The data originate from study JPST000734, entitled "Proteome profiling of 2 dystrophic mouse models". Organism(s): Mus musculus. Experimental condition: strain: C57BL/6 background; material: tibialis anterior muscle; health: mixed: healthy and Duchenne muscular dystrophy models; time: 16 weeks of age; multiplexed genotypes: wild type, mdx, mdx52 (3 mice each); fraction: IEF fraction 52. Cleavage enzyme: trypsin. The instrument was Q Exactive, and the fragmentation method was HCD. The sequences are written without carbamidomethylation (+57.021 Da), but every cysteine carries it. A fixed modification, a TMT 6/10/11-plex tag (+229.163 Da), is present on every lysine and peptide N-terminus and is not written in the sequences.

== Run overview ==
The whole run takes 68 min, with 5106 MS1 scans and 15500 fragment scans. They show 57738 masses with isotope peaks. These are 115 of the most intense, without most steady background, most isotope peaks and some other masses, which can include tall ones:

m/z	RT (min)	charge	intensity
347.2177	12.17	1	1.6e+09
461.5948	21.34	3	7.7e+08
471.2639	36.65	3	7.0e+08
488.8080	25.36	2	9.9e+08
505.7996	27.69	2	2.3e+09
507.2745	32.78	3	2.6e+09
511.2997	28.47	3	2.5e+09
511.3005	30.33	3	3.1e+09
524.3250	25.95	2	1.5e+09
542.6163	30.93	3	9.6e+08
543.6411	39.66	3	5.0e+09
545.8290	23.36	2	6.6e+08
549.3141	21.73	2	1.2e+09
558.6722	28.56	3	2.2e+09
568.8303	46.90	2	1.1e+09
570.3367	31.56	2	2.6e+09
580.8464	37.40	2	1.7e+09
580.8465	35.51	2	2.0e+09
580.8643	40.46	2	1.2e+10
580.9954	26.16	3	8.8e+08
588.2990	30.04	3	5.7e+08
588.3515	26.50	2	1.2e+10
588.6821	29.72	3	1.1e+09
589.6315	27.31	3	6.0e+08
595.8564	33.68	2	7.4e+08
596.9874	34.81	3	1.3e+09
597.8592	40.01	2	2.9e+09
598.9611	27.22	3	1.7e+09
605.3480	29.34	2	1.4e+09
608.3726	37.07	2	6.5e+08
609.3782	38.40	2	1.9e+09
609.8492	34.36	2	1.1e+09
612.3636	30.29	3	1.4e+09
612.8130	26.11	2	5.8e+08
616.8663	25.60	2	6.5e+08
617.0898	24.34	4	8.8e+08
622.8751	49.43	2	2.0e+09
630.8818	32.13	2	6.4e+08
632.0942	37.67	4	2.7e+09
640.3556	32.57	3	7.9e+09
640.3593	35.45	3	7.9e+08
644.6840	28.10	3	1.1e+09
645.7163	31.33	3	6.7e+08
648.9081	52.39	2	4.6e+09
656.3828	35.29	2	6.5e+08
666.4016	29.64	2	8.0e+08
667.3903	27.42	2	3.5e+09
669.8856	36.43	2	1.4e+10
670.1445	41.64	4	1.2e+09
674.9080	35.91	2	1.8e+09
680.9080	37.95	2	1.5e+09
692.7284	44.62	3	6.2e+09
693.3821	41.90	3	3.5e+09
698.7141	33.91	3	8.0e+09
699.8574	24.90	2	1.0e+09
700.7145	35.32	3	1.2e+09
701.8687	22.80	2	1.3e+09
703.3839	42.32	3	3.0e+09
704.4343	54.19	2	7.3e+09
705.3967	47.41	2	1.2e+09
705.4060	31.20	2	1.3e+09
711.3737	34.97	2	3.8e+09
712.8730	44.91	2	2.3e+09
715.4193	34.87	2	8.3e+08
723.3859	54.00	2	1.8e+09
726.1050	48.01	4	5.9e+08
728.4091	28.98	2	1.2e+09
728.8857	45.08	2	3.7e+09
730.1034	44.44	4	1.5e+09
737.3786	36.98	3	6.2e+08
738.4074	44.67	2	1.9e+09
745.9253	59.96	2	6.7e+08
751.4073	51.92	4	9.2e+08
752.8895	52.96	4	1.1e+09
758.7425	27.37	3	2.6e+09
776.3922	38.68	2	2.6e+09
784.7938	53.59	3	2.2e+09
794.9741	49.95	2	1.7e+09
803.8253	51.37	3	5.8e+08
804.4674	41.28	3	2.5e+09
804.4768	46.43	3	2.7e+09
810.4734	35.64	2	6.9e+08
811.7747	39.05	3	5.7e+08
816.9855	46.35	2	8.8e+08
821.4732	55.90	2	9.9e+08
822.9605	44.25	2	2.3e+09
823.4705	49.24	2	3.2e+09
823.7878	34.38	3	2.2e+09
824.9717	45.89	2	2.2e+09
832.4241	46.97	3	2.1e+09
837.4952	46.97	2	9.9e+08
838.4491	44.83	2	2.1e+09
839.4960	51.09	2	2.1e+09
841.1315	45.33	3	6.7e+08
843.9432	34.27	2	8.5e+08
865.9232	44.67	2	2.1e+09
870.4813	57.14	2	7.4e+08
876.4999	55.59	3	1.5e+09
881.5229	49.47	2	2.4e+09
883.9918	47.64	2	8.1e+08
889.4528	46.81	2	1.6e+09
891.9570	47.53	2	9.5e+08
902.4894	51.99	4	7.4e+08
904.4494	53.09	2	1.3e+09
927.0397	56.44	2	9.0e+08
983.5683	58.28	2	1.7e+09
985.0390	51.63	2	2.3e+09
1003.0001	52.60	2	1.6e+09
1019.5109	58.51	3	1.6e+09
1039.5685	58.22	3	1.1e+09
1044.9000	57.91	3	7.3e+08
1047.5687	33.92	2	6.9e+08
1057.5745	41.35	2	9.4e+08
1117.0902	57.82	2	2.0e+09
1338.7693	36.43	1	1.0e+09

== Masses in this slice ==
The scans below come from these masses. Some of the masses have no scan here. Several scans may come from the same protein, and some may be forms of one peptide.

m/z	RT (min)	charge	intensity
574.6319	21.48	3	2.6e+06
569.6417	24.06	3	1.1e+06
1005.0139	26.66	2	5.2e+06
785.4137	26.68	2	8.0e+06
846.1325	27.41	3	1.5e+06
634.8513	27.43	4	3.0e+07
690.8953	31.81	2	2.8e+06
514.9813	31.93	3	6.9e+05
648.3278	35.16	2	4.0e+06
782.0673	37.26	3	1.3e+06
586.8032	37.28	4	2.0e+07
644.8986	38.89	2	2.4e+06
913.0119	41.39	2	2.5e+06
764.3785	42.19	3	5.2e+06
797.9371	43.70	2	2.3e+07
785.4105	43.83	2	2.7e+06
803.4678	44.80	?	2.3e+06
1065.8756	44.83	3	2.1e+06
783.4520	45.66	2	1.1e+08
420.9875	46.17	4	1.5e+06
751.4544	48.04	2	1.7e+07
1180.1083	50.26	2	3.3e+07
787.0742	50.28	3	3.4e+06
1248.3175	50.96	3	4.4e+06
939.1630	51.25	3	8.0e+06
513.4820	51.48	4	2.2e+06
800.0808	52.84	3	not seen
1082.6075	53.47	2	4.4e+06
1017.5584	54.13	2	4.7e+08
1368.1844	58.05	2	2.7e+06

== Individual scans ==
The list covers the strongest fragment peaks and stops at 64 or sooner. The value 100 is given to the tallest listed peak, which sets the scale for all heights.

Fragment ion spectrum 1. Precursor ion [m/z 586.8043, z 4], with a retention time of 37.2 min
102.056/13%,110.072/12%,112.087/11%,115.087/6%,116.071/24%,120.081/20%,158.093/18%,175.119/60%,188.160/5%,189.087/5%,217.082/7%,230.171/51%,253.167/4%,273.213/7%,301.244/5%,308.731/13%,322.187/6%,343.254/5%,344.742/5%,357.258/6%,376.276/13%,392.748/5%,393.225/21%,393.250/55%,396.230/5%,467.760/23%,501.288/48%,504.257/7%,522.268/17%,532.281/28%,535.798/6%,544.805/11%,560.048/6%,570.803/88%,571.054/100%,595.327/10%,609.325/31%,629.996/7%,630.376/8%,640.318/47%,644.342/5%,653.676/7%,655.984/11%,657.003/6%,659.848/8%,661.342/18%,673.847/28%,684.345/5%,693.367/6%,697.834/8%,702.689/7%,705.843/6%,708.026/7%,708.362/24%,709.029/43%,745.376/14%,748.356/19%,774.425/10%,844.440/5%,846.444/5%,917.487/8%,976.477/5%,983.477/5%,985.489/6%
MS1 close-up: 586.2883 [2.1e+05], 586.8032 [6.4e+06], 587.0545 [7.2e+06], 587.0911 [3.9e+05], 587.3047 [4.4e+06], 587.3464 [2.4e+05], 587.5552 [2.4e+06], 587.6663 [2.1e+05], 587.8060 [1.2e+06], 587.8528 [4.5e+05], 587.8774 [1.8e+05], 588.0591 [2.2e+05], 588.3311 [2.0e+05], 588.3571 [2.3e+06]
Ions assigned: 175.119 = y(1) +R | 322.187 = y(2) +F | 393.225 = y(3) +A | 522.268 = y(4) +E | 396.230 = y(6)^2+ +IR | 467.760 = y(7)^2+ +E[+14.0157] | 532.281 = y(8)^2+ +E | 640.318 = y(10)^2+ +SE | 697.834 = y(11)^2+ +D | 748.356 = y(12)^2+ +T | 705.843 = b(8)^2+ | 158.093 = y(1)-NH3 | 504.257 = y(4)-H2O | 661.342 = y(5)-NH3 | 774.425 = y(6)-NH3 | 917.487 = y(7)-NH3 | 570.803 = parent-CH4SO^4+ | 102.056 = imm E | 112.087 = imm R-NH3 | 120.081 = imm F | 230.171 = tag ion | 571.054 = parent-CH4SO^4+ iso1
Peptide candidates:
1) M[+15.9949]KDTDSEEE[+14.0157]IREAFR 90%
Source protein: Calmodulin-1 (Calm1, P0DP26) (or a close relative)

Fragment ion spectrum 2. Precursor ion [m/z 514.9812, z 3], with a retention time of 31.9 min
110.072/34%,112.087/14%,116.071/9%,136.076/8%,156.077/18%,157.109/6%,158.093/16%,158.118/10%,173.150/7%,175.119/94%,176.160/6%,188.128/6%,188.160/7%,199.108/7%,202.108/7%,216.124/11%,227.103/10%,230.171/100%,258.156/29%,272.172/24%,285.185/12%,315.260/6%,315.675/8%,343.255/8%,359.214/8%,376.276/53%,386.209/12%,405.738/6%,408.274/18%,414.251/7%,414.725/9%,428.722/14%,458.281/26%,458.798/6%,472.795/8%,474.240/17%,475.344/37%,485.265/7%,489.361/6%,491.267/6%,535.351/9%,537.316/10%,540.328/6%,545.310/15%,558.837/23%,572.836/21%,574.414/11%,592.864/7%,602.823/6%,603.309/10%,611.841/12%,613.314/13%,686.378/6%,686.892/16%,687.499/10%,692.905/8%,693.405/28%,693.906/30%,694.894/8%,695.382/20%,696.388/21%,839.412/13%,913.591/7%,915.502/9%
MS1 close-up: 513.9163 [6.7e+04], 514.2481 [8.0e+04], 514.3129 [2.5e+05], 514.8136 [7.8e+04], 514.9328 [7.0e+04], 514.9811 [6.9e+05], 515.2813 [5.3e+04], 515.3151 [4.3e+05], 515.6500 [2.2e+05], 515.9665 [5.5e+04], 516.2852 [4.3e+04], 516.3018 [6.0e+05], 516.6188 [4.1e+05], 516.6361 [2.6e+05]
Ions assigned: 376.276 = y(1) +K | 475.344 = y(2) +V | 574.414 = y(3) +V | 687.499 = y(4) +L | 913.591 = y(6) +PE | 535.351 = y(7)^2+ +R | 592.864 = y(8)^2+ +D | 359.214 = b(1) +E | 474.240 = b(2) +D | 315.675 = b(3)^2+ +R | 428.722 = b(5)^2+ +PE | 485.265 = b(6)^2+ +L | 613.314 = b(3)-NH3 | 839.412 = b(5)-NH3 | 112.087 = imm R-NH3 | 230.171 = tag ion
Peptide candidates:
1) EDRPELVVK 99%
Source protein: Protein SCAI (Scai, Q8C8N2)

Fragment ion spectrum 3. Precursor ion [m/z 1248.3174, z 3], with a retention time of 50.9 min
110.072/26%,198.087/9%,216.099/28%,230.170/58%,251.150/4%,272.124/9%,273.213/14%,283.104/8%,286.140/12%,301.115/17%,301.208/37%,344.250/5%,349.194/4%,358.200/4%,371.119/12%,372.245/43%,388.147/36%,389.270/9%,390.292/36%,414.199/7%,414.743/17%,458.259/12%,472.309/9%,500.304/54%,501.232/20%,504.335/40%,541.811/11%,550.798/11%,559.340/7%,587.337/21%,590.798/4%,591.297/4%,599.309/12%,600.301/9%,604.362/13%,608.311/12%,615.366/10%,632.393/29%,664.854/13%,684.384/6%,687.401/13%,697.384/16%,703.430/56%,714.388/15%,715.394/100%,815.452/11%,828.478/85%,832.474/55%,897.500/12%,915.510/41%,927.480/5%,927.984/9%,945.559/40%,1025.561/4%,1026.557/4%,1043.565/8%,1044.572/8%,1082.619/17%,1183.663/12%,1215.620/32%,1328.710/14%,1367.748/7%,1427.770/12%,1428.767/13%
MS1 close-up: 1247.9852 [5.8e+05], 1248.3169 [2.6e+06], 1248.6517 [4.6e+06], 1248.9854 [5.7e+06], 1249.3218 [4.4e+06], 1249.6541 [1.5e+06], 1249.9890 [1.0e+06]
Ions assigned: no ion series assigned
Peptide candidates: unassigned

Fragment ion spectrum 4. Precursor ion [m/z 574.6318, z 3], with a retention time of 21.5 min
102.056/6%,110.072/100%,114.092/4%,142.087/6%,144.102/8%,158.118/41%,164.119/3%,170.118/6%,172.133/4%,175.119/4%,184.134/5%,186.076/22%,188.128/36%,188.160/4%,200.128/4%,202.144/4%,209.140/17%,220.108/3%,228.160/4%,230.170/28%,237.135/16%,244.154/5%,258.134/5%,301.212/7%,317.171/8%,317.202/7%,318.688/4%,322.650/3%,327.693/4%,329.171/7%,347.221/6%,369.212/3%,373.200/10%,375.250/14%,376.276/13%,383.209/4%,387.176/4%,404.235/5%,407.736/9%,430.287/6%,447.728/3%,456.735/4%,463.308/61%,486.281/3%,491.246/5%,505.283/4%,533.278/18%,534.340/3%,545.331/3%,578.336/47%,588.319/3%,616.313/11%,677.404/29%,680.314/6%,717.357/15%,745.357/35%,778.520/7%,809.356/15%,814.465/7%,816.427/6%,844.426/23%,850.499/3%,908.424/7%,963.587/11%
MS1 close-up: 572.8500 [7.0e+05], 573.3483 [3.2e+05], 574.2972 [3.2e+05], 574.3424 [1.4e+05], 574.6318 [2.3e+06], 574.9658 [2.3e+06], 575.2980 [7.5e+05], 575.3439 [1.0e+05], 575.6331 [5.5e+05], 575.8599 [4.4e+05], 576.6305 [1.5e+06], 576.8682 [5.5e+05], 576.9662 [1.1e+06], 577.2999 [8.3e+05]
Ions assigned: 376.276 = y(1) +K | 463.308 = y(2) +S | 578.336 = y(3) +D | 677.404 = y(4) +V | 814.465 = y(5) +H | 407.736 = y(5)^2+ | 317.202 = b(1) +S | 404.235 = b(2) +S | 533.278 = b(3) +E | 680.314 = b(4) +M[+15.9949] | 809.356 = b(5) +E | 908.424 = b(6) +V | 616.313 = b(4)-CH4SO | 745.357 = b(5)-CH4SO | 844.426 = b(6)-CH4SO | 505.283 = a(3) | 209.140 = VH-CO internal | 237.135 = VH internal | 102.056 = imm E | 110.072 = imm H | 230.170 = tag ion
Peptide candidates:
1) SSEM[+15.9949]EVHVDSK 99%
Source protein: Phosphatase and actin regulator 4 (Phactr4, Q501J7)

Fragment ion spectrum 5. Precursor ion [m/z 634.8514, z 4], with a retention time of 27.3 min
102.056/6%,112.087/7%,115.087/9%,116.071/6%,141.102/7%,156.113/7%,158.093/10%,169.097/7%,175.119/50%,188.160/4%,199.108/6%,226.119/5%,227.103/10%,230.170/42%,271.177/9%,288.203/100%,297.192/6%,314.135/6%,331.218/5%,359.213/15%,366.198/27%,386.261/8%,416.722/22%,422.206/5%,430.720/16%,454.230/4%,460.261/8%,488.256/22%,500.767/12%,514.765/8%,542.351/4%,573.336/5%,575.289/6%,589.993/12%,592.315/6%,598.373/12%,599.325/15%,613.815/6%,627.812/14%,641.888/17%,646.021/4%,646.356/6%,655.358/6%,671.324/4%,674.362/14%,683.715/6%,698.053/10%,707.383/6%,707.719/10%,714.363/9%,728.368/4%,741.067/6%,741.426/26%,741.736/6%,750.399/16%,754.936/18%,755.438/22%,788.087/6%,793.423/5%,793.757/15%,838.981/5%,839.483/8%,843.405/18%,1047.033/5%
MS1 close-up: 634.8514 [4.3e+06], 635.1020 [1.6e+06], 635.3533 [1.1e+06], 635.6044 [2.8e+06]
Ions assigned: 175.119 = y(1) +R | 288.203 = y(2) +I | 573.336 = y(5) +GVE | 741.426 = y(7) +PA | 598.373 = y(9)^2+ +PK | 641.888 = y(10)^2+ +S | 754.936 = y(12)^2+ +PE | 838.981 = y(14)^2+ +PA | 683.715 = y(17)^3+ +SRE | 359.213 = b(1) +E | 488.256 = b(2) +E | 575.289 = b(3) +S | 366.198 = b(4)^2+ +R | 430.720 = b(5)^2+ +E | 514.765 = b(7)^2+ +PA | 627.812 = b(9)^2+ +PE | 671.324 = b(10)^2+ +S | 599.325 = b(12)^3+ +PK | 655.358 = b(14)^3+ +PA | 674.362 = b(15)^3+ +G | 707.383 = b(16)^3+ +V | 750.399 = b(17)^3+ +E | 788.087 = b(18)^3+ +I | 158.093 = y(1)-NH3 | 271.177 = y(2)-NH3 | 714.363 = b(4)-NH3 | 843.405 = b(5)-NH3 | 422.206 = b(5)-NH3^2+ | 331.218 = a(1) | 460.261 = a(2) | 141.102 = PA-CO internal | 169.097 = PA internal | 199.108 = EP-CO internal | 226.119 = PAG internal | 227.103 = EP internal | 314.135 = PES internal | 454.230 = PAGVE internal | 542.351 = SPK internal | 102.056 = imm E | 112.087 = imm R-NH3 | 230.170 = tag ion | 707.719 = b(16)^3+ iso1 | 755.438 = y(12)^2+ iso1 | 839.483 = y(14)^2+ iso1
Peptide candidates:
1) EESREPAPESPKPAGVEIR 99%
Source protein: Dihydropyrimidinase-like 3 (Dpysl3, E9PWE8)

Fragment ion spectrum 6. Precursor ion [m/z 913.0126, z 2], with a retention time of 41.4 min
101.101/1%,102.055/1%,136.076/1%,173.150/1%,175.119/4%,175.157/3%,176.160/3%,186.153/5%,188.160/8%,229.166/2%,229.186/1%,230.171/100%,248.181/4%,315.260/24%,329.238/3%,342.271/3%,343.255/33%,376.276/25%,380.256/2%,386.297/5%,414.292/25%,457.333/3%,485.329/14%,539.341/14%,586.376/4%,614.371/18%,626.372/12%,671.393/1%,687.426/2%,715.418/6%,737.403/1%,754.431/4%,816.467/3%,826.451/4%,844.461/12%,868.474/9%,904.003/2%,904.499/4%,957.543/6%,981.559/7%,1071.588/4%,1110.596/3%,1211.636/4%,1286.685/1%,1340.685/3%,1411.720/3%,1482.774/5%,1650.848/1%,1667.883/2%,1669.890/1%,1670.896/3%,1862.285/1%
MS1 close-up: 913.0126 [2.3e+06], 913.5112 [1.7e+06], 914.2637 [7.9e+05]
Ions assigned: 376.276 = y(1) +K | 539.341 = y(2) +Y | 626.372 = y(3) +S | 754.431 = y(4) +Q | 868.474 = y(5) +N | 981.559 = y(6) +L | 1110.596 = y(7) +E | 1211.636 = y(8) +T | 1340.685 = y(9) +E | 1411.720 = y(10) +A | 1482.774 = y(11) +A | 343.255 = b(1) +I | 414.292 = b(2) +A | 485.329 = b(3) +A | 614.371 = b(4) +E | 715.418 = b(5) +T | 844.461 = b(6) +E | 957.543 = b(7) +L | 1071.588 = b(8) +N | 1286.685 = b(10) +QS | 737.403 = y(4)-NH3 | 826.451 = b(6)-H2O | 315.260 = a(1) | 386.297 = a(2) | 457.333 = a(3) | 586.376 = a(4) | 687.426 = a(5) | 816.467 = a(6) | 904.003 = parent-H2O^2+ | 904.499 = parent-NH3^2+ | 102.055 = imm E | 136.076 = imm Y | 230.171 = tag ion
Peptide candidates:
1) IAAETELNQSYK 99%
Source protein: Importin-8 (Ipo8, Q7TMY7)

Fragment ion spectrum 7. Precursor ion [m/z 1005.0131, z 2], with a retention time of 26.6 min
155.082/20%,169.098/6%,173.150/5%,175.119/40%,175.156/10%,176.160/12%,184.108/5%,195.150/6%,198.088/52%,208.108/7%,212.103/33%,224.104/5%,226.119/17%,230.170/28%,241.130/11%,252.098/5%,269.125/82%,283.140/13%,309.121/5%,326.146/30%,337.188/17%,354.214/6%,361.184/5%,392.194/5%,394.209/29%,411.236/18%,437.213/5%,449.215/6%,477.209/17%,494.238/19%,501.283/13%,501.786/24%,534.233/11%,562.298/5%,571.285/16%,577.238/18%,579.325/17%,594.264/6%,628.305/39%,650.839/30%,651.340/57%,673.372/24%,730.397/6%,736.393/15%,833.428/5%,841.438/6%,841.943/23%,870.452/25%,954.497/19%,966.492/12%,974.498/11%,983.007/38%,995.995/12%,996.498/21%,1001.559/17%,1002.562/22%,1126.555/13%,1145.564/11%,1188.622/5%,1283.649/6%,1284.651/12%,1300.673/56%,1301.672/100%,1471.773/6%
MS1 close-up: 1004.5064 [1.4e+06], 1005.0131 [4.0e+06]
Ions assigned: no ion series assigned
Peptide candidates: not identified

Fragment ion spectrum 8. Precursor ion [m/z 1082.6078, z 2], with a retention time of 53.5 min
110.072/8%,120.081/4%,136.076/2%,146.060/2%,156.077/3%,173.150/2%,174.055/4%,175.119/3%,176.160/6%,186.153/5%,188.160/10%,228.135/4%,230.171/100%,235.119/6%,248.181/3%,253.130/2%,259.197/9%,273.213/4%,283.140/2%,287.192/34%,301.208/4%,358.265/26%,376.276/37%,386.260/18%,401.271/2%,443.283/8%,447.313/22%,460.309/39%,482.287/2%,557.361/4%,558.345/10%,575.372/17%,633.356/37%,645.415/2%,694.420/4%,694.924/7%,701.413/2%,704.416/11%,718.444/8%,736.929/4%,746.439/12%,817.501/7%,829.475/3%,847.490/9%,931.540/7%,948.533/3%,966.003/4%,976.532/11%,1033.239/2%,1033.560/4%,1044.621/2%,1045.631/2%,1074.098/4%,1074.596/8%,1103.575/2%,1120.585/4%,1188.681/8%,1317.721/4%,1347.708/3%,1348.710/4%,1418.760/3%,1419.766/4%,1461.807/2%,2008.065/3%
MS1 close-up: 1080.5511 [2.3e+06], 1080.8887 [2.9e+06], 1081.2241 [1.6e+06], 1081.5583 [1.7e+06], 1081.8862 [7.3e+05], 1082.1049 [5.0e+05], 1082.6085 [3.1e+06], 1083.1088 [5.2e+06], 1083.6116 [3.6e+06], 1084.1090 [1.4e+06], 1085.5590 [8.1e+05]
Ions assigned: 376.276 = y(1) +K | 447.313 = y(2) +A | 575.372 = y(3) +Q | 704.416 = y(4) +E | 817.501 = y(5) +L | 931.540 = y(6) +N | 1044.621 = y(7) +L | 1188.681 = y(9) +GS | 1317.721 = y(10) +E | 1418.760 = y(11) +T | 287.192 = b(1) +G | 386.260 = b(2) +V | 443.283 = b(3) +G | 633.356 = b(4) +W[+3.9949] | 746.439 = b(5) +L | 847.490 = b(6) +T | 976.532 = b(7) +E | 1033.560 = b(8) +G | 1120.585 = b(9) +S | 1347.708 = b(11) +LN | 557.361 = y(3)-H2O | 558.345 = y(3)-NH3 | 829.475 = b(6)-H2O | 259.197 = a(1) | 358.265 = a(2) | 718.444 = a(5) | 948.533 = a(7) | 1074.098 = parent-NH3^2+ | 228.135 = LN internal | 230.171 = tag ion | 1045.631 = y(7) iso1 | 1074.596 = parent-NH3^2+ iso1 | 1348.710 = b(11) iso1 | 1419.766 = y(11) iso1
Peptide candidates:
1) GVGW[+3.9949]LTEGSLNLEQAK 90%
Source protein: Nebulin-related-anchoring protein (Nrap, Q80XB4)

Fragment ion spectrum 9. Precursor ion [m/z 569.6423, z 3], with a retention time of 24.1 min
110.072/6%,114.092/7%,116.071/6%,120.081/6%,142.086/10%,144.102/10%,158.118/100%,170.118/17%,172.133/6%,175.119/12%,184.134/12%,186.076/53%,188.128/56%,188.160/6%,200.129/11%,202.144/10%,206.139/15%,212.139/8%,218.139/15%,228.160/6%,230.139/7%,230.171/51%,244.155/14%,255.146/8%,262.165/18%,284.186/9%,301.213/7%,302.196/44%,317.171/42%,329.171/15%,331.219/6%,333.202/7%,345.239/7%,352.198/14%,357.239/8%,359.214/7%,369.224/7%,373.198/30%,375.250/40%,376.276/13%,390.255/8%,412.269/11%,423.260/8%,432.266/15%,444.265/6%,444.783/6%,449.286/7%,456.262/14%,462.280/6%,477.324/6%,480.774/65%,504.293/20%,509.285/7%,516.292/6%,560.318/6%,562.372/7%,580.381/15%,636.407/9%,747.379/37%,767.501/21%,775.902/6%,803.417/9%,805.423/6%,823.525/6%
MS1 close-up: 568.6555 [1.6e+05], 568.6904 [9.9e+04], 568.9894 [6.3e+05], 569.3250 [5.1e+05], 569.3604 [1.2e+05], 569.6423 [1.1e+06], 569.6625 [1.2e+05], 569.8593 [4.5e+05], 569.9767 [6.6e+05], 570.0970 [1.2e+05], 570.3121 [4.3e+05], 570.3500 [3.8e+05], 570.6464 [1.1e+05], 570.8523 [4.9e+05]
Ions assigned: 175.119 = y(1) +R | 369.224 = y(3) +PP | 456.262 = y(4) +S | 747.379 = y(7) +GFS | 359.214 = b(1) +E | 423.260 = b(3)^2+ +KE | 480.774 = b(4)^2+ +N[+0.9840] | 509.285 = b(5)^2+ +G | 255.146 = y(2)-NH3 | 352.198 = y(3)-NH3 | 331.219 = a(1) | 120.081 = imm F | 230.171 = tag ion
Peptide candidates:
1) EKEN[+0.9840]GFSSPPR 99%
Source protein: DNA topoisomerase 1 (Top1, Q04750)

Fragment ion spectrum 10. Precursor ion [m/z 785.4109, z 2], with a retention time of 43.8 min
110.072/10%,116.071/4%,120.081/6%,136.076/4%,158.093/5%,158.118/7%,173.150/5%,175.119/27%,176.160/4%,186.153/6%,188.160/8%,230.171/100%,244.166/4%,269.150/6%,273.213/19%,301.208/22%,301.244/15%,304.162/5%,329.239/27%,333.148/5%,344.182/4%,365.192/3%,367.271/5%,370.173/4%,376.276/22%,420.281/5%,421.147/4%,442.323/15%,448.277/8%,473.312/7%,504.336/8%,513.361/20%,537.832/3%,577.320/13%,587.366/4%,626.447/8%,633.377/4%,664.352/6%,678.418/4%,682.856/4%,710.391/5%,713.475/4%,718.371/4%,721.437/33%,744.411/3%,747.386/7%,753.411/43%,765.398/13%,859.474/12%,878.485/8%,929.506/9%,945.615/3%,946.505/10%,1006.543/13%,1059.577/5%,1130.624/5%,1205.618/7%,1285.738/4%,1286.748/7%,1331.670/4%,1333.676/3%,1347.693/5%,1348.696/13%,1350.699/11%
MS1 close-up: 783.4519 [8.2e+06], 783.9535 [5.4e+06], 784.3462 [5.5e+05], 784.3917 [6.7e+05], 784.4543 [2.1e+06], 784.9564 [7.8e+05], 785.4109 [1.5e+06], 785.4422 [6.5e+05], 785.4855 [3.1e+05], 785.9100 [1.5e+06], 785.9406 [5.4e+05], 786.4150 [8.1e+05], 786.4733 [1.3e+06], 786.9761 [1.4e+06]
Ions assigned: 175.119 = y(1) +R | 304.162 = y(2) +E | 301.208 = b(1) +A | 448.277 = b(2) +F | 577.320 = b(3) +E | 664.352 = b(4) +S | 765.398 = b(5) +T | 878.485 = b(6) +L | 1006.543 = b(7) +Q | 158.093 = y(1)-NH3 | 929.506 = y(8)-CH4SO | 1205.618 = y(10)-CH4SO | 747.386 = b(5)-H2O | 273.213 = a(1) | 420.281 = a(2) | 753.411 = parent-CH4SO^2+ | 120.081 = imm F | 230.171 = tag ion
Peptide candidates:
1) AFESTLQLM[+15.9949]ER 99%
Source protein: Elongator complex protein 1 (Elp1, Q7TT37)

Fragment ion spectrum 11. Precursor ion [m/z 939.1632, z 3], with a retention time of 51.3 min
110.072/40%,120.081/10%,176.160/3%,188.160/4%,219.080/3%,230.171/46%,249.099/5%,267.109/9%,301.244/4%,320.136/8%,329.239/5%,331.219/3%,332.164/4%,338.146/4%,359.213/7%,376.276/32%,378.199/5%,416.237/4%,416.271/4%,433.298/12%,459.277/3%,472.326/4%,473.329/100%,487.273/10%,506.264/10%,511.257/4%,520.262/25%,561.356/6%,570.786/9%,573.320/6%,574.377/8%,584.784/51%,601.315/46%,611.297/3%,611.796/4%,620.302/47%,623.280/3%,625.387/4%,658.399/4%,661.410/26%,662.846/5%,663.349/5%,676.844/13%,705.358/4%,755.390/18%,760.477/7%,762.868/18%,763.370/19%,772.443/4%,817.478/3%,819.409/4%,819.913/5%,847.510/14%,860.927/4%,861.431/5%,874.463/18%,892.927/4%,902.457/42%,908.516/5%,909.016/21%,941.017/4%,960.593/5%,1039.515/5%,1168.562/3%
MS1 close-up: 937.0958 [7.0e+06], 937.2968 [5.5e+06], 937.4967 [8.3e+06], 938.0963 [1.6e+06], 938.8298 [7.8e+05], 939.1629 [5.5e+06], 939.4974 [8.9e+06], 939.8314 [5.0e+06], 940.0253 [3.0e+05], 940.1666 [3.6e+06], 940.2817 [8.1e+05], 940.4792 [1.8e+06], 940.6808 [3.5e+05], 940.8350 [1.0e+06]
Ions assigned: 376.276 = y(1) +K | 473.329 = y(2) +P | 574.377 = y(3) +T | 661.410 = y(4) +S | 760.477 = y(5) +V | 847.510 = y(6) +S | 960.593 = y(7) +L | 359.213 = b(1) +E | 416.237 = b(2) +G | 487.273 = b(3) +A | 601.315 = b(4) +N | 755.390 = b(6) +PG | 902.457 = b(7) +F | 1039.515 = b(8) +H | 520.262 = b(8)^2+ | 1168.562 = b(9) +E | 584.784 = b(9)^2+ | 620.302 = b(10)^2+ +A | 676.844 = b(11)^2+ +I | 705.358 = b(12)^2+ +G | 762.868 = b(13)^2+ +D | 819.409 = b(14)^2+ +I | 892.927 = b(15)^2+ +M[+15.9949] | 511.257 = b(8)-H2O^2+ | 611.297 = b(10)-H2O^2+ | 331.219 = a(1) | 459.277 = a(3) | 573.320 = a(4) | 874.463 = a(7) | 219.080 = M[+15.9949]A internal | 249.099 = HE-H2O internal | 267.109 = HE internal | 320.136 = HEA-H2O internal | 332.164 = IM[+15.9949]A internal | 338.146 = HEA internal | 110.072 = imm H | 120.081 = imm F | 230.171 = tag ion | 611.796 = b(10)-H2O^2+ iso1 | 763.370 = b(13)^2+ iso1 | 819.913 = b(14)^2+ iso1
Peptide candidates:
1) EGANPGFHEAIGDIM[+15.9949]ALSVSTPK 99%
Source protein: Angiotensin-converting enzyme (Ace, P09470)

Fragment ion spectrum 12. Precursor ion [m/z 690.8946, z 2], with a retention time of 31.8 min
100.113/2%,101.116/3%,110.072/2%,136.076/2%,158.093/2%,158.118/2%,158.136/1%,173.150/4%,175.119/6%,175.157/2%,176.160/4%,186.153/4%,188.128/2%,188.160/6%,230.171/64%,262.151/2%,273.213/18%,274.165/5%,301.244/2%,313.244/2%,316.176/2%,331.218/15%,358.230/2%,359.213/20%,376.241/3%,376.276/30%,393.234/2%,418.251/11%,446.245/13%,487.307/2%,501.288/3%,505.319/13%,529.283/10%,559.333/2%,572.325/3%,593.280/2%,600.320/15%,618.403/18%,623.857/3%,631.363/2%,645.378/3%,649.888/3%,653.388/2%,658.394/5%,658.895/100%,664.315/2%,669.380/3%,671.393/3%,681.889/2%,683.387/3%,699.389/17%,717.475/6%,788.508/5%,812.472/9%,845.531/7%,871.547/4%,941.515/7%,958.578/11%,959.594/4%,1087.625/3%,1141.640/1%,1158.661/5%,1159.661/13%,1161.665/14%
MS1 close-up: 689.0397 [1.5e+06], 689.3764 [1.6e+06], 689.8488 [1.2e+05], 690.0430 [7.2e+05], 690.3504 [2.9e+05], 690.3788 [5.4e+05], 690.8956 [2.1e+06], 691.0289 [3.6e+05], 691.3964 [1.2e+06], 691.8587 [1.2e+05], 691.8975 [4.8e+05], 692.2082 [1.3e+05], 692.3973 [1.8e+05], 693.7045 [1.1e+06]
Ions assigned: 376.276 = y(1) +K | 505.319 = y(2) +E | 618.403 = y(3) +L | 717.475 = y(4) +V | 788.508 = y(5) +A | 359.213 = b(1) +E | 446.245 = b(2) +S | 593.280 = b(3) +M[+15.9949] | 664.315 = b(4) +A | 487.307 = y(2)-H2O | 871.547 = y(6)-CH4SO | 958.578 = y(7)-CH4SO | 529.283 = b(3)-CH4SO | 600.320 = b(4)-CH4SO | 699.389 = b(5)-CH4SO | 812.472 = b(6)-CH4SO | 941.515 = b(7)-CH4SO | 331.218 = a(1) | 418.251 = a(2) | 658.895 = parent-CH4SO^2+ | 681.889 = parent-H2O^2+ | 230.171 = tag ion
Peptide candidates:
1) ESM[+15.9949]AVLEK 99%
Source protein: Calcium-binding protein 39 (Cab39, Q06138)

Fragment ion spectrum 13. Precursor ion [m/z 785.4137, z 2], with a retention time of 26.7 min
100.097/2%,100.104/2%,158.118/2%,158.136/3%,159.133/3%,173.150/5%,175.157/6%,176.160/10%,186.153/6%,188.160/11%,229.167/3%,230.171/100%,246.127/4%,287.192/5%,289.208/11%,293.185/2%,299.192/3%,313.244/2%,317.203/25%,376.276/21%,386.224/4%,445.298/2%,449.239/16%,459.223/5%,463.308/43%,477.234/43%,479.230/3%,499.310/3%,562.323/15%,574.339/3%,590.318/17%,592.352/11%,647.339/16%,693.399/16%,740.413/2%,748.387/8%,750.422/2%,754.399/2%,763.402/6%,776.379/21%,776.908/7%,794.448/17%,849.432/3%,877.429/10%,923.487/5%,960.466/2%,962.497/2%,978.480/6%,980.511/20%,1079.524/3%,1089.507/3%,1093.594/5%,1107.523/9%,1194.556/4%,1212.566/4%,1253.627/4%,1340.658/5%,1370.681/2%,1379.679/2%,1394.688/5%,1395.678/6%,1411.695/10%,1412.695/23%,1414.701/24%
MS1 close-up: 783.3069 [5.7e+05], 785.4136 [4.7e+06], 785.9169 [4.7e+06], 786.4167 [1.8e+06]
Ions assigned: 376.276 = y(1) +K | 463.308 = y(2) +S | 592.352 = y(3) +E | 693.399 = y(4) +T | 794.448 = y(5) +T | 923.487 = y(6) +E | 980.511 = y(7) +G | 1093.594 = y(8) +L | 1253.627 = y(9) +C | 317.203 = b(1) +S | 477.234 = b(2) +C | 590.318 = b(3) +L | 647.339 = b(4) +G | 776.379 = b(5) +E | 877.429 = b(6) +T | 978.480 = b(7) +T | 1107.523 = b(8) +E | 1194.556 = b(9) +S | 445.298 = y(2)-H2O | 574.339 = y(3)-H2O | 962.497 = y(7)-H2O | 459.223 = b(2)-H2O | 960.466 = b(7)-H2O | 1089.507 = b(8)-H2O | 289.208 = a(1) | 449.239 = a(2) | 562.323 = a(3) | 748.387 = a(5) | 849.432 = a(6) | 1079.524 = a(8) | 776.908 = parent-NH3^2+ | 230.171 = tag ion
Peptide candidates:
1) SCLGETTESK 99%
Source protein: Complement component C7 (C7, D3YXF5)

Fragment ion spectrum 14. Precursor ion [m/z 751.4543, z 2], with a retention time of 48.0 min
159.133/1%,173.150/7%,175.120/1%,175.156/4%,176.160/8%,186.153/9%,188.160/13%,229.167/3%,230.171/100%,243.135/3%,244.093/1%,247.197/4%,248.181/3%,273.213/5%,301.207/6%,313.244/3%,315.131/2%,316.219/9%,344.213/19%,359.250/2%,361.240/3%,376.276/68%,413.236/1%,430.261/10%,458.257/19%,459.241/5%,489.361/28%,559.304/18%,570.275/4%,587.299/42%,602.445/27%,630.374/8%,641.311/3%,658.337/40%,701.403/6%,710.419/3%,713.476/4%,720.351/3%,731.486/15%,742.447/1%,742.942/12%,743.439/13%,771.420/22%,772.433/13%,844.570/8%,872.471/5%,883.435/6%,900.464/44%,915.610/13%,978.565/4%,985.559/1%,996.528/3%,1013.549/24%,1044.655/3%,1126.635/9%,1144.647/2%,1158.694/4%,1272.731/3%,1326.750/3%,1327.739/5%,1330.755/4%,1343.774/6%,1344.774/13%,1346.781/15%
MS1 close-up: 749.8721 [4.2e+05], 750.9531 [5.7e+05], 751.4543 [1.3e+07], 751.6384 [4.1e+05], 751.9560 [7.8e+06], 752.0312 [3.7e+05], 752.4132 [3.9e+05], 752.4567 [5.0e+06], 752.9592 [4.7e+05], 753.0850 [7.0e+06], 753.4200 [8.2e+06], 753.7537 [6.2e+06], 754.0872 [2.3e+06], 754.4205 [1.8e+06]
Ions assigned: 376.276 = y(1) +K | 489.361 = y(2) +L | 602.445 = y(3) +L | 731.486 = y(4) +E | 844.570 = y(5) +L | 915.610 = y(6) +A | 1044.655 = y(7) +E | 1158.694 = y(8) +N | 344.213 = b(1) +N | 458.257 = b(2) +N | 587.299 = b(3) +E | 658.337 = b(4) +A | 771.420 = b(5) +L | 900.464 = b(6) +E | 1013.549 = b(7) +L | 1126.635 = b(8) +L | 359.250 = y(1)-NH3 | 713.476 = y(4)-H2O | 570.275 = b(3)-NH3 | 641.311 = b(4)-NH3 | 883.435 = b(6)-NH3 | 996.528 = b(7)-NH3 | 316.219 = a(1) | 430.261 = a(2) | 559.304 = a(3) | 872.471 = a(6) | 985.559 = a(7) | 742.447 = parent-H2O^2+ | 742.942 = parent-NH3^2+ | 243.135 = LE internal | 244.093 = NE internal | 315.131 = NEA internal | 230.171 = tag ion | 743.439 = parent-NH3^2+ iso1
Peptide candidates:
1) NNEALELLK 99%
Source protein: Beta-enolase (Eno3, P21550)

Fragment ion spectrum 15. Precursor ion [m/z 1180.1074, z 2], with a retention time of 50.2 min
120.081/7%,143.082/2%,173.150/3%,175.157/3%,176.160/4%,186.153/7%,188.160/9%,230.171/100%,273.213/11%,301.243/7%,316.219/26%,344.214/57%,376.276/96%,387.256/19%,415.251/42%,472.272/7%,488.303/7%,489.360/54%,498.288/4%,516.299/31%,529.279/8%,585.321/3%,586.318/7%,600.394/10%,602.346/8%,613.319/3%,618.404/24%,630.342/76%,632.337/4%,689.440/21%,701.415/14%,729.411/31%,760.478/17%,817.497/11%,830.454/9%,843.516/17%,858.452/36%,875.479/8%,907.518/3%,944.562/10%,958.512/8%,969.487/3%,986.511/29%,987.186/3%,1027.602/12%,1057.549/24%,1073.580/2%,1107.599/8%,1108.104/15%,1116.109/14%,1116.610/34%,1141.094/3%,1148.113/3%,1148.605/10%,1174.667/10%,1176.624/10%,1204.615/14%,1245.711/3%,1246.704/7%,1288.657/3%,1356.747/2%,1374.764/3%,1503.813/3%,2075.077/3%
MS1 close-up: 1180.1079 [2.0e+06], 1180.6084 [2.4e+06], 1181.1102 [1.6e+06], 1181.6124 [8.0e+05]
Ions assigned: 376.276 = y(1) +K | 489.360 = y(2) +I | 618.404 = y(3) +E | 689.440 = y(4) +A | 760.478 = y(5) +A | 907.518 = y(6) +M[+15.9949] | 344.214 = b(1) +N | 415.251 = b(2) +A | 516.299 = b(3) +T | 630.342 = b(4) +N | 729.411 = b(5) +V | 858.452 = b(6) +E | 986.511 = b(7) +Q | 1057.549 = b(8) +A | 1204.615 = b(9) +F | 600.394 = y(3)-H2O | 843.516 = y(6)-CH4SO | 944.562 = y(7)-CH4SO | 498.288 = b(3)-H2O | 613.319 = b(4)-NH3 | 969.487 = b(7)-NH3 | 316.219 = a(1) | 387.256 = a(2) | 488.303 = a(3) | 602.346 = a(4) | 701.415 = a(5) | 830.454 = a(6) | 958.512 = a(7) | 1176.624 = a(9) | 1148.113 = parent-CH4SO^2+ | 143.082 = AA internal | 120.081 = imm F | 230.171 = tag ion
Peptide candidates:
1) NATNVEQAFM[+15.9949]TM[+15.9949]AAEIK 99%
Source protein: Ras-related protein Rab-1B (Rab1b, Q9D1G1)

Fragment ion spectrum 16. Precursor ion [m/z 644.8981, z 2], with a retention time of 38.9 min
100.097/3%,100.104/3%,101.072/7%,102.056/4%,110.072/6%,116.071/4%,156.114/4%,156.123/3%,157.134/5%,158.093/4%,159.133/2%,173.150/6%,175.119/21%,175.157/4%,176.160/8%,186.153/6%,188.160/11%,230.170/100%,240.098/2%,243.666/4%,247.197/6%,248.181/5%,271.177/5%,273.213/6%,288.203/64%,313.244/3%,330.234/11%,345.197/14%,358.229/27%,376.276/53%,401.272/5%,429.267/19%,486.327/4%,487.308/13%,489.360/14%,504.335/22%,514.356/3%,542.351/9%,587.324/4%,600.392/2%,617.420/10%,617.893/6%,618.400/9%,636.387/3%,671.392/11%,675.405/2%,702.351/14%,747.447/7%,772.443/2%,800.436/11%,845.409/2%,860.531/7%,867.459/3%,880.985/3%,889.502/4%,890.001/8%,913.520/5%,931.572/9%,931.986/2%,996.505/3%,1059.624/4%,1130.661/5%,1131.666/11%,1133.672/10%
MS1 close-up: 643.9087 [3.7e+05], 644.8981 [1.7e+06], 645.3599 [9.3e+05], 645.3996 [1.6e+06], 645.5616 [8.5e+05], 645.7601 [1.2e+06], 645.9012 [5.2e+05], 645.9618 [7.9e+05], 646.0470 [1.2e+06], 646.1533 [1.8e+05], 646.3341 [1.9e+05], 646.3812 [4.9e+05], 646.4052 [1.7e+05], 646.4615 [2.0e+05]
Ions assigned: 376.276 = y(1) +K | 489.360 = y(2) +L | 618.400 = y(3) +E | 747.447 = y(4) +E | 860.531 = y(5) +L | 931.572 = y(6) +A | 358.229 = b(1) +Q | 429.267 = b(2) +A | 542.351 = b(3) +L | 671.392 = b(4) +E | 800.436 = b(5) +E | 913.520 = b(6) +L | 600.392 = y(3)-H2O | 330.234 = a(1) | 401.272 = a(2) | 514.356 = a(3) | 772.443 = a(5) | 636.387 = parent-NH3^2+ | 101.072 = imm Q | 102.056 = imm E | 230.170 = tag ion
Peptide candidates:
1) QALEELK 99%
Source protein: Tyrosine-protein kinase Fer (Fer, P70451)

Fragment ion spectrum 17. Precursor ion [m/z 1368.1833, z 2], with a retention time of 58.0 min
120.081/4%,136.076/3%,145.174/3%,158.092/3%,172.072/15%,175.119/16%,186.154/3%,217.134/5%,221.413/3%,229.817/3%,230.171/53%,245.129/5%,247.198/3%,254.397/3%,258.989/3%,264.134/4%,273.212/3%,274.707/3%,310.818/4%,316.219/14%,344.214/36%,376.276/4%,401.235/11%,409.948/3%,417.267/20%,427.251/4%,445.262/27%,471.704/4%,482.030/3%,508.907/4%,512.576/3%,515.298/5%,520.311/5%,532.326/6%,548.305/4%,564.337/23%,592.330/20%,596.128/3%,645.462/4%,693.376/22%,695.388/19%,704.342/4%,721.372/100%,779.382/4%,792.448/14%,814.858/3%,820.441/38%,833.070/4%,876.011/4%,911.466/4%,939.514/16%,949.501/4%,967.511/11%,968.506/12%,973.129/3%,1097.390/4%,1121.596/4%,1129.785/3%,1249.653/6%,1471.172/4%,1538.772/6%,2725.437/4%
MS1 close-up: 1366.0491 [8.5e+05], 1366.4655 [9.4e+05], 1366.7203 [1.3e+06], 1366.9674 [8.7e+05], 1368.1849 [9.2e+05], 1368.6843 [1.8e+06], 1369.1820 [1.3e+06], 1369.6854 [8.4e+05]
Ions assigned: 175.119 = y(1) +R | 532.326 = y(4) +PFI | 695.388 = y(5) +Y | 911.466 = y(7) +SE | 1121.596 = y(9) +PI | 1249.653 = y(11) +GA | 344.214 = b(1) +N | 445.262 = b(2) +T | 592.330 = b(3) +F | 721.372 = b(4) +E | 820.441 = b(5) +V | 967.511 = b(6) +F | 158.092 = y(1)-NH3 | 515.298 = y(4)-NH3 | 427.251 = b(2)-H2O | 704.342 = b(4)-NH3 | 949.501 = b(6)-H2O | 316.219 = a(1) | 417.267 = a(2) | 564.337 = a(3) | 693.376 = a(4) | 792.448 = a(5) | 939.514 = a(6) | 217.134 = FP-CO internal | 245.129 = FP internal | 120.081 = imm F | 136.076 = imm Y | 230.171 = tag ion
Peptide candidates:
1) NTFEVFPM[+15.9949]TSSGAPISEYPFIR 99%
Source protein: Disco interacting protein 2 homolog C (Dip2c, E9PWR4)

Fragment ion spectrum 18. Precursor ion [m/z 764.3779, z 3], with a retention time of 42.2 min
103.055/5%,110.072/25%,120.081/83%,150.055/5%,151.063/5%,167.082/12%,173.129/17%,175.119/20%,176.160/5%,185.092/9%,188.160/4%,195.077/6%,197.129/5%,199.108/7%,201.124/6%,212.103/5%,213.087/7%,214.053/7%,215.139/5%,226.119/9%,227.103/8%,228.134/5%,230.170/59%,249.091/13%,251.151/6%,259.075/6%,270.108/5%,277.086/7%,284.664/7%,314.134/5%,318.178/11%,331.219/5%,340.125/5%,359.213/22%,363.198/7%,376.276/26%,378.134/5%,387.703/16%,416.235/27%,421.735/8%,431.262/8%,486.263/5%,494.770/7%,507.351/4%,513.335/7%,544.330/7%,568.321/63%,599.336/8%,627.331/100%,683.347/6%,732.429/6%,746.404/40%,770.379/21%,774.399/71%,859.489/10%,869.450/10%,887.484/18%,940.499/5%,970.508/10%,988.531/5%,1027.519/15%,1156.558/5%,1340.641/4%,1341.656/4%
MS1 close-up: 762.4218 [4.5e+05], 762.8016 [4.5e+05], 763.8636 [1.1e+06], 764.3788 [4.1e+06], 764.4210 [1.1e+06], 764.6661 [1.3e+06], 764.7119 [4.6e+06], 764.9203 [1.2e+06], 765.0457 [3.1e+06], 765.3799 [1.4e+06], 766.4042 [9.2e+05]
Ions assigned: 175.119 = y(1) +R | 318.178 = y(2) +E[+14.0157] | 431.262 = y(3) +I | 568.321 = y(4) +H | 284.664 = y(4)^2+ | 683.347 = y(5) +D | 770.379 = y(6) +S | 869.450 = y(7) +V | 1027.519 = y(9) +GT | 1156.558 = y(10) +E | 359.213 = b(1) +E | 416.235 = b(2) +G | 627.331 = b(4) +PN | 774.399 = b(5) +F | 887.484 = b(6) +I | 988.531 = b(7) +T | 1340.641 = y(12)-CH4SO | 331.219 = a(1) | 599.336 = a(4) | 746.404 = a(5) | 859.489 = a(6) | 173.129 = TV-CO internal | 197.129 = IT-H2O internal | 201.124 = TV internal | 212.103 = PN internal | 215.139 = IT internal | 249.091 = TM[+15.9949] internal | 251.151 = HI internal | 259.075 = M[+15.9949]E-H2O internal | 277.086 = M[+15.9949]E internal | 340.125 = SDH internal | 378.134 = TM[+15.9949]E internal | 110.072 = imm H | 120.081 = imm F | 230.170 = tag ion | 1341.656 = y(12)-CH4SO iso1
Peptide candidates:
1) EGPNFITM[+15.9949]EGTVSDHIE[+14.0157]R 90%
Source protein: Phosphorylase b kinase regulatory subunit beta (Phkb, Q7TSH2)

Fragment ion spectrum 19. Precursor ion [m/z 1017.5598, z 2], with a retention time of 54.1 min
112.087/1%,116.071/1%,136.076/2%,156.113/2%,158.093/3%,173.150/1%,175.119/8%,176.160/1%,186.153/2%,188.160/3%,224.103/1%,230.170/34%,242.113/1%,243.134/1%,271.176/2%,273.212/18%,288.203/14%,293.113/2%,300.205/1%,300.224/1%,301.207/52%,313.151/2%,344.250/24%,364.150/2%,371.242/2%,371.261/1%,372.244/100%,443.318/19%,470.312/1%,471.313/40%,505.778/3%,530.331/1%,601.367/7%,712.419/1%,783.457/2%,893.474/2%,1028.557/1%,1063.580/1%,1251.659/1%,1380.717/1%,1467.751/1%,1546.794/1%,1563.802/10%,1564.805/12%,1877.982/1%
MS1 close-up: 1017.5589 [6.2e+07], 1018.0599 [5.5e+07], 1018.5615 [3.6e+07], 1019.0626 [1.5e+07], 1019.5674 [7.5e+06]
Ions assigned: 175.119 = y(1) +R | 288.203 = y(2) +L | 530.331 = y(4) +LE | 601.367 = y(5) +A | 893.474 = y(7) +YE | 1063.580 = y(9) +GI | 1251.659 = y(11) +ST | 1563.802 = y(15) | 301.207 = b(1) +A | 372.244 = b(2) +A | 471.313 = b(3) +V | 712.419 = b(6) +PSG | 783.457 = b(7) +A | 1028.557 = b(10) +STG | 158.093 = y(1)-NH3 | 271.176 = y(2)-NH3 | 273.212 = a(1) | 344.250 = a(2) | 443.318 = a(3) | 224.103 = PSG-H2O internal | 242.113 = PSG internal | 243.134 = LE internal | 293.113 = YE internal | 313.151 = PSGA internal | 364.150 = YEA internal | 112.087 = imm R-NH3 | 136.076 = imm Y | 230.170 = tag ion | 1564.805 = y(15) iso1
Peptide candidates:
1) AAVPSGASTGIYEALELR 99%
Source protein: Beta-enolase (Eno3, P21550) (or a close relative)

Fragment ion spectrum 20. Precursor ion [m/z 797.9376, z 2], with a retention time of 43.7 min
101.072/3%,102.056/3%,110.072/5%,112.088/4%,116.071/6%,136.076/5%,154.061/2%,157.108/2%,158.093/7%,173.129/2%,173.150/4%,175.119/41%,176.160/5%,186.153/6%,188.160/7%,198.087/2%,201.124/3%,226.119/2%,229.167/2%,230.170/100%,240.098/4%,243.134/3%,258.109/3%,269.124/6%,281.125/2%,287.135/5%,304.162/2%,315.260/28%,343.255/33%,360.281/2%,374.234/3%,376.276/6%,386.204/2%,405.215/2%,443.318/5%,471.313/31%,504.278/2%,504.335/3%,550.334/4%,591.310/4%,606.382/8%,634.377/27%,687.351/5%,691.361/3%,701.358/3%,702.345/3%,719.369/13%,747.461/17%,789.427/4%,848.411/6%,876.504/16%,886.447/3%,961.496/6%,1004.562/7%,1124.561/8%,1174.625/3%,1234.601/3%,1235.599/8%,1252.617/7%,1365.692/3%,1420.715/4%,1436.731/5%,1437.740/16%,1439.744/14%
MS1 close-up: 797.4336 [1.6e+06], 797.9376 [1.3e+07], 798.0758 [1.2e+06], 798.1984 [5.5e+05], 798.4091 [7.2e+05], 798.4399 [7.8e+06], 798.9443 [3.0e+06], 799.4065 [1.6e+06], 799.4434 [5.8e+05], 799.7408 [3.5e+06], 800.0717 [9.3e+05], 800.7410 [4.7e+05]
Ions assigned: 175.119 = y(1) +R | 304.162 = y(2) +E | 504.278 = y(4) +TV | 591.310 = y(5) +S | 719.369 = y(6) +Q | 848.411 = y(7) +E | 961.496 = y(8) +L | 1124.561 = y(9) +Y | 1252.617 = y(10) +Q | 343.255 = b(1) +I | 471.313 = b(2) +Q | 634.377 = b(3) +Y | 747.461 = b(4) +L | 876.504 = b(5) +E | 1004.562 = b(6) +Q | 157.108 = y(1)-H2O | 158.093 = y(1)-NH3 | 287.135 = y(2)-NH3 | 386.204 = y(3)-NH3 | 701.358 = y(6)-H2O | 702.345 = y(6)-NH3 | 1234.601 = y(10)-H2O | 1235.599 = y(10)-NH3 | 1174.625 = b(8)-H2O | 315.260 = a(1) | 443.318 = a(2) | 606.382 = a(3) | 789.427 = parent-NH3^2+ | 173.129 = TV-CO internal | 201.124 = TV internal | 240.098 = EQ-H2O internal | 243.134 = LE internal | 258.109 = EQ internal | 405.215 = QYL internal | 101.072 = imm Q | 102.056 = imm E | 112.088 = imm R-NH3 | 136.076 = imm Y | 230.170 = tag ion
Peptide candidates:
1) IQYLEQSTVER 99%
Source protein: Myosin XVIIIb (Myo18b, E9PV66)

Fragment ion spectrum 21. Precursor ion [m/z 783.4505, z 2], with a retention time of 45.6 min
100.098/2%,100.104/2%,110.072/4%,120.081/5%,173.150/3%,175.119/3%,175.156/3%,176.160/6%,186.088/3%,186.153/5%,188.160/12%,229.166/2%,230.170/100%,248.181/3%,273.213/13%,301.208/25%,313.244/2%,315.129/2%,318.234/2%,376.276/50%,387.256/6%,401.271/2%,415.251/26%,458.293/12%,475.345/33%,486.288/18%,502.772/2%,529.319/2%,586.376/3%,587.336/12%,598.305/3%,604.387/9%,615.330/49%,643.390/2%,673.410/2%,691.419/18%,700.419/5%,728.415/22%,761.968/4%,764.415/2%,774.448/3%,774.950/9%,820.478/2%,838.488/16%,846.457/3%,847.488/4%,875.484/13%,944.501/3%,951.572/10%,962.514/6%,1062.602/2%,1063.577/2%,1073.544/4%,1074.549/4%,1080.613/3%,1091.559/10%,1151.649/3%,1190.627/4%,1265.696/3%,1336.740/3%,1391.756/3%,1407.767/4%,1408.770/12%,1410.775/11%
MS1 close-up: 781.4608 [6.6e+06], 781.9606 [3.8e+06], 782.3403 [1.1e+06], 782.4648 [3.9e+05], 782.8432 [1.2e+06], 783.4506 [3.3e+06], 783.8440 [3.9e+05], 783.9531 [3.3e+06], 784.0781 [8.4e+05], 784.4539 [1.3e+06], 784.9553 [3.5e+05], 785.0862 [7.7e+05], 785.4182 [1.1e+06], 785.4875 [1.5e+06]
Ions assigned: 376.276 = y(1) +K | 475.345 = y(2) +V | 604.387 = y(3) +E | 691.419 = y(4) +S | 838.488 = y(5) +F | 951.572 = y(6) +L | 1080.613 = y(7) +E | 1151.649 = y(8) +A | 1265.696 = y(9) +N | 301.208 = b(1) +A | 415.251 = b(2) +N | 486.288 = b(3) +A | 615.330 = b(4) +E | 728.415 = b(5) +L | 875.484 = b(6) +F | 962.514 = b(7) +S | 1091.559 = b(8) +E | 1190.627 = b(9) +V | 586.376 = y(3)-H2O | 673.410 = y(4)-H2O | 820.478 = y(5)-H2O | 1062.602 = y(7)-H2O | 598.305 = b(4)-NH3 | 944.501 = b(7)-H2O | 1073.544 = b(8)-H2O | 273.213 = a(1) | 387.256 = a(2) | 458.293 = a(3) | 587.336 = a(4) | 700.419 = a(5) | 847.488 = a(6) | 774.448 = parent-H2O^2+ | 186.088 = NA internal | 315.129 = NAE internal | 120.081 = imm F | 230.170 = tag ion | 1074.549 = b(8)-H2O iso1
Peptide candidates:
1) ANAELFSEVK 99%
Source protein: Nebulin-related-anchoring protein (Nrap, Q80XB4)

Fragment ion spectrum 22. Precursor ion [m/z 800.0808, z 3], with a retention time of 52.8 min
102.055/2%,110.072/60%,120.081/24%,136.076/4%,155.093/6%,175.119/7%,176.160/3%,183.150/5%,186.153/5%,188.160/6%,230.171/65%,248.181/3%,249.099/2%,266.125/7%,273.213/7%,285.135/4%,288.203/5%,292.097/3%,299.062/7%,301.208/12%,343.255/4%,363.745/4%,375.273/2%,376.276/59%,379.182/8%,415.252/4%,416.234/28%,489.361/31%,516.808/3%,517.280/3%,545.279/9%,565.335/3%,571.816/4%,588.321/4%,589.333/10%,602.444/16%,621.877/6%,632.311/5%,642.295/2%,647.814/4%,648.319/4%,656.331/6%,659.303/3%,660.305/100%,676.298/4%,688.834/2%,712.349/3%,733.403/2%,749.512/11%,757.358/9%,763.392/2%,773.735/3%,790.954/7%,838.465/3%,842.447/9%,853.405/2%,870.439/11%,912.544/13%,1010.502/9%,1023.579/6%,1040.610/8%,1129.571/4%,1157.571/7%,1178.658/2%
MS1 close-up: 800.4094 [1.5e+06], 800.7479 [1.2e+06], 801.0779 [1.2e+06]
Ions assigned: 376.276 = y(1) +K | 489.361 = y(2) +L | 602.444 = y(3) +L | 749.512 = y(4) +F | 912.544 = y(5) +M[+31.9898] | 1040.610 = y(6) +Q | 589.333 = y(7)^2+ +H | 301.208 = b(1) +A | 416.234 = b(2) +D | 545.279 = b(3) +E | 660.305 = b(4) +D | 757.358 = b(5) +P | 870.439 = b(6) +I | 1023.579 = y(6)-NH3 | 642.295 = b(4)-H2O | 1010.502 = b(8)-CH4SO | 1157.571 = b(9)-CH4SO | 273.213 = a(1) | 517.280 = a(3) | 632.311 = a(4) | 842.447 = a(6) | 266.125 = HQ internal | 285.135 = FH internal | 292.097 = QM[+31.9898] internal | 102.055 = imm E | 110.072 = imm H | 120.081 = imm F | 230.171 = tag ion
Peptide candidates:
1) ADEDPIM[+15.9949]GFHQM[+31.9898]FLLK 90%
Source protein: Nuclear transport factor 2 (Nutf2, P61971)

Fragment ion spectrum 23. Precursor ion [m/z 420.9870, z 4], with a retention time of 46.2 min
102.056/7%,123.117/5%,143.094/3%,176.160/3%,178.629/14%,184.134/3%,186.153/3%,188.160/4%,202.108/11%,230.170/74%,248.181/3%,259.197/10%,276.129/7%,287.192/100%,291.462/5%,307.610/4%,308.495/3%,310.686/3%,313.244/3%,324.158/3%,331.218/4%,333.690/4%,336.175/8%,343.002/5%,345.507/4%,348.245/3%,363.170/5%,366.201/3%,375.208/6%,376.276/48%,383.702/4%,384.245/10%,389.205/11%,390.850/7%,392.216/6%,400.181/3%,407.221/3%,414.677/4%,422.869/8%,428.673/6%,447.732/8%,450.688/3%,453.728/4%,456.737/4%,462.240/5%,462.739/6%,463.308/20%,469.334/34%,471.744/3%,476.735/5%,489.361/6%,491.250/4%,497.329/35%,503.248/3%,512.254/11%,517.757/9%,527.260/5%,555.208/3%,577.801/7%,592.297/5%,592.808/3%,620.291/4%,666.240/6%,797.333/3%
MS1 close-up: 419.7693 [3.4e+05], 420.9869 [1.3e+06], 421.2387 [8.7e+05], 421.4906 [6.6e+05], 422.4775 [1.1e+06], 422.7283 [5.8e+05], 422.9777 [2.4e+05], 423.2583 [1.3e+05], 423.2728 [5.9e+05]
Ions assigned: no ion series assigned
Peptide candidates: not identified

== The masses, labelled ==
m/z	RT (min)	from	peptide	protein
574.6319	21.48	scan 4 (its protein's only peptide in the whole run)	SSEM[+15.9949]EVHVDSK	Phactr4 (rests on one peptide)
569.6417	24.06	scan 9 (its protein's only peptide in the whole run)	EKEN[+0.9840]GFSSPPR	Top1 (rests on one peptide)
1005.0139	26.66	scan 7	unknown	-
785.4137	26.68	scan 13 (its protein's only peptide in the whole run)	SCLGETTESK	C7 (rests on one peptide)
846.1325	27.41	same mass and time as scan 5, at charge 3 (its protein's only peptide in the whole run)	EESREPAPESPKPAGVEIR	Dpysl3 (rests on one peptide)
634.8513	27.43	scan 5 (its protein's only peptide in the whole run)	EESREPAPESPKPAGVEIR	Dpysl3 (rests on one peptide)
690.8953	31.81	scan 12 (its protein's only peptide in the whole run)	ESM[+15.9949]AVLEK	Cab39 (rests on one peptide)
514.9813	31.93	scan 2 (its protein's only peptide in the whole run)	EDRPELVVK	Scai (rests on one peptide)
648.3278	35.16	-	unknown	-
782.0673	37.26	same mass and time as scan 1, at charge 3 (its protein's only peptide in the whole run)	M[+15.9949]KDTDSEEE[+14.0157]IREAFR	Calm1 (or a close relative) (rests on one peptide)
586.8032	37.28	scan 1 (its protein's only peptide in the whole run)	M[+15.9949]KDTDSEEE[+14.0157]IREAFR	Calm1 (or a close relative) (rests on one peptide)
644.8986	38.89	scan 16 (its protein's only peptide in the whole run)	QALEELK	Fer (rests on one peptide)
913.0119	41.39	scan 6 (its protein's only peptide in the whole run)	IAAETELNQSYK	Ipo8 (rests on one peptide)
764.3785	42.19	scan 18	EGPNFITM[+15.9949]EGTVSDHIE[+14.0157]R	Phkb
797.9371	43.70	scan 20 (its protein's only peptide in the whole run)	IQYLEQSTVER	Myo18b (rests on one peptide)
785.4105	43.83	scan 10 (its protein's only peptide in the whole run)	AFESTLQLM[+15.9949]ER	Elp1 (rests on one peptide)
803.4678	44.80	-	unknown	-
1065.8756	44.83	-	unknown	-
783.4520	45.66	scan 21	ANAELFSEVK	Nrap
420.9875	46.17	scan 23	unknown	-
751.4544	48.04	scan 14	NNEALELLK	Eno3
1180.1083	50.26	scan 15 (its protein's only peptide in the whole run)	NATNVEQAFM[+15.9949]TM[+15.9949]AAEIK	Rab1b (rests on one peptide)
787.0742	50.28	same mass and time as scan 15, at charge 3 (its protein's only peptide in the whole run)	NATNVEQAFM[+15.9949]TM[+15.9949]AAEIK	Rab1b (rests on one peptide)
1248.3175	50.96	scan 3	unknown	-
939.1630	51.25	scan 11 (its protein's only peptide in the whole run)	EGANPGFHEAIGDIM[+15.9949]ALSVSTPK	Ace (rests on one peptide)
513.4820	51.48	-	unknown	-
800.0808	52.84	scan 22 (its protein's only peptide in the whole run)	ADEDPIM[+15.9949]GFHQM[+31.9898]FLLK	Nutf2 (rests on one peptide)
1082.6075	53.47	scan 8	GVGW[+3.9949]LTEGSLNLEQAK	Nrap
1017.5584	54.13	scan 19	AAVPSGASTGIYEALELR	Eno3 (or a close relative)
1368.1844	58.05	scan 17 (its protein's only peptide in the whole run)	NTFEVFPM[+15.9949]TSSGAPISEYPFIR	Dip2c (rests on one peptide)

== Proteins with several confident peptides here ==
- Scans 8 and 21: 2 peptides of Nebulin-related-anchoring protein (Nrap, Q80XB4). These scans cover residues 534-543 and 689-704 of its 1728 residues.
- Scans 14 and 19: 2 peptides of Beta-enolase (Eno3, P21550). These scans cover residues 33-50 and 220-228 of its 434 residues. 1 of the peptides could also come from a close relative.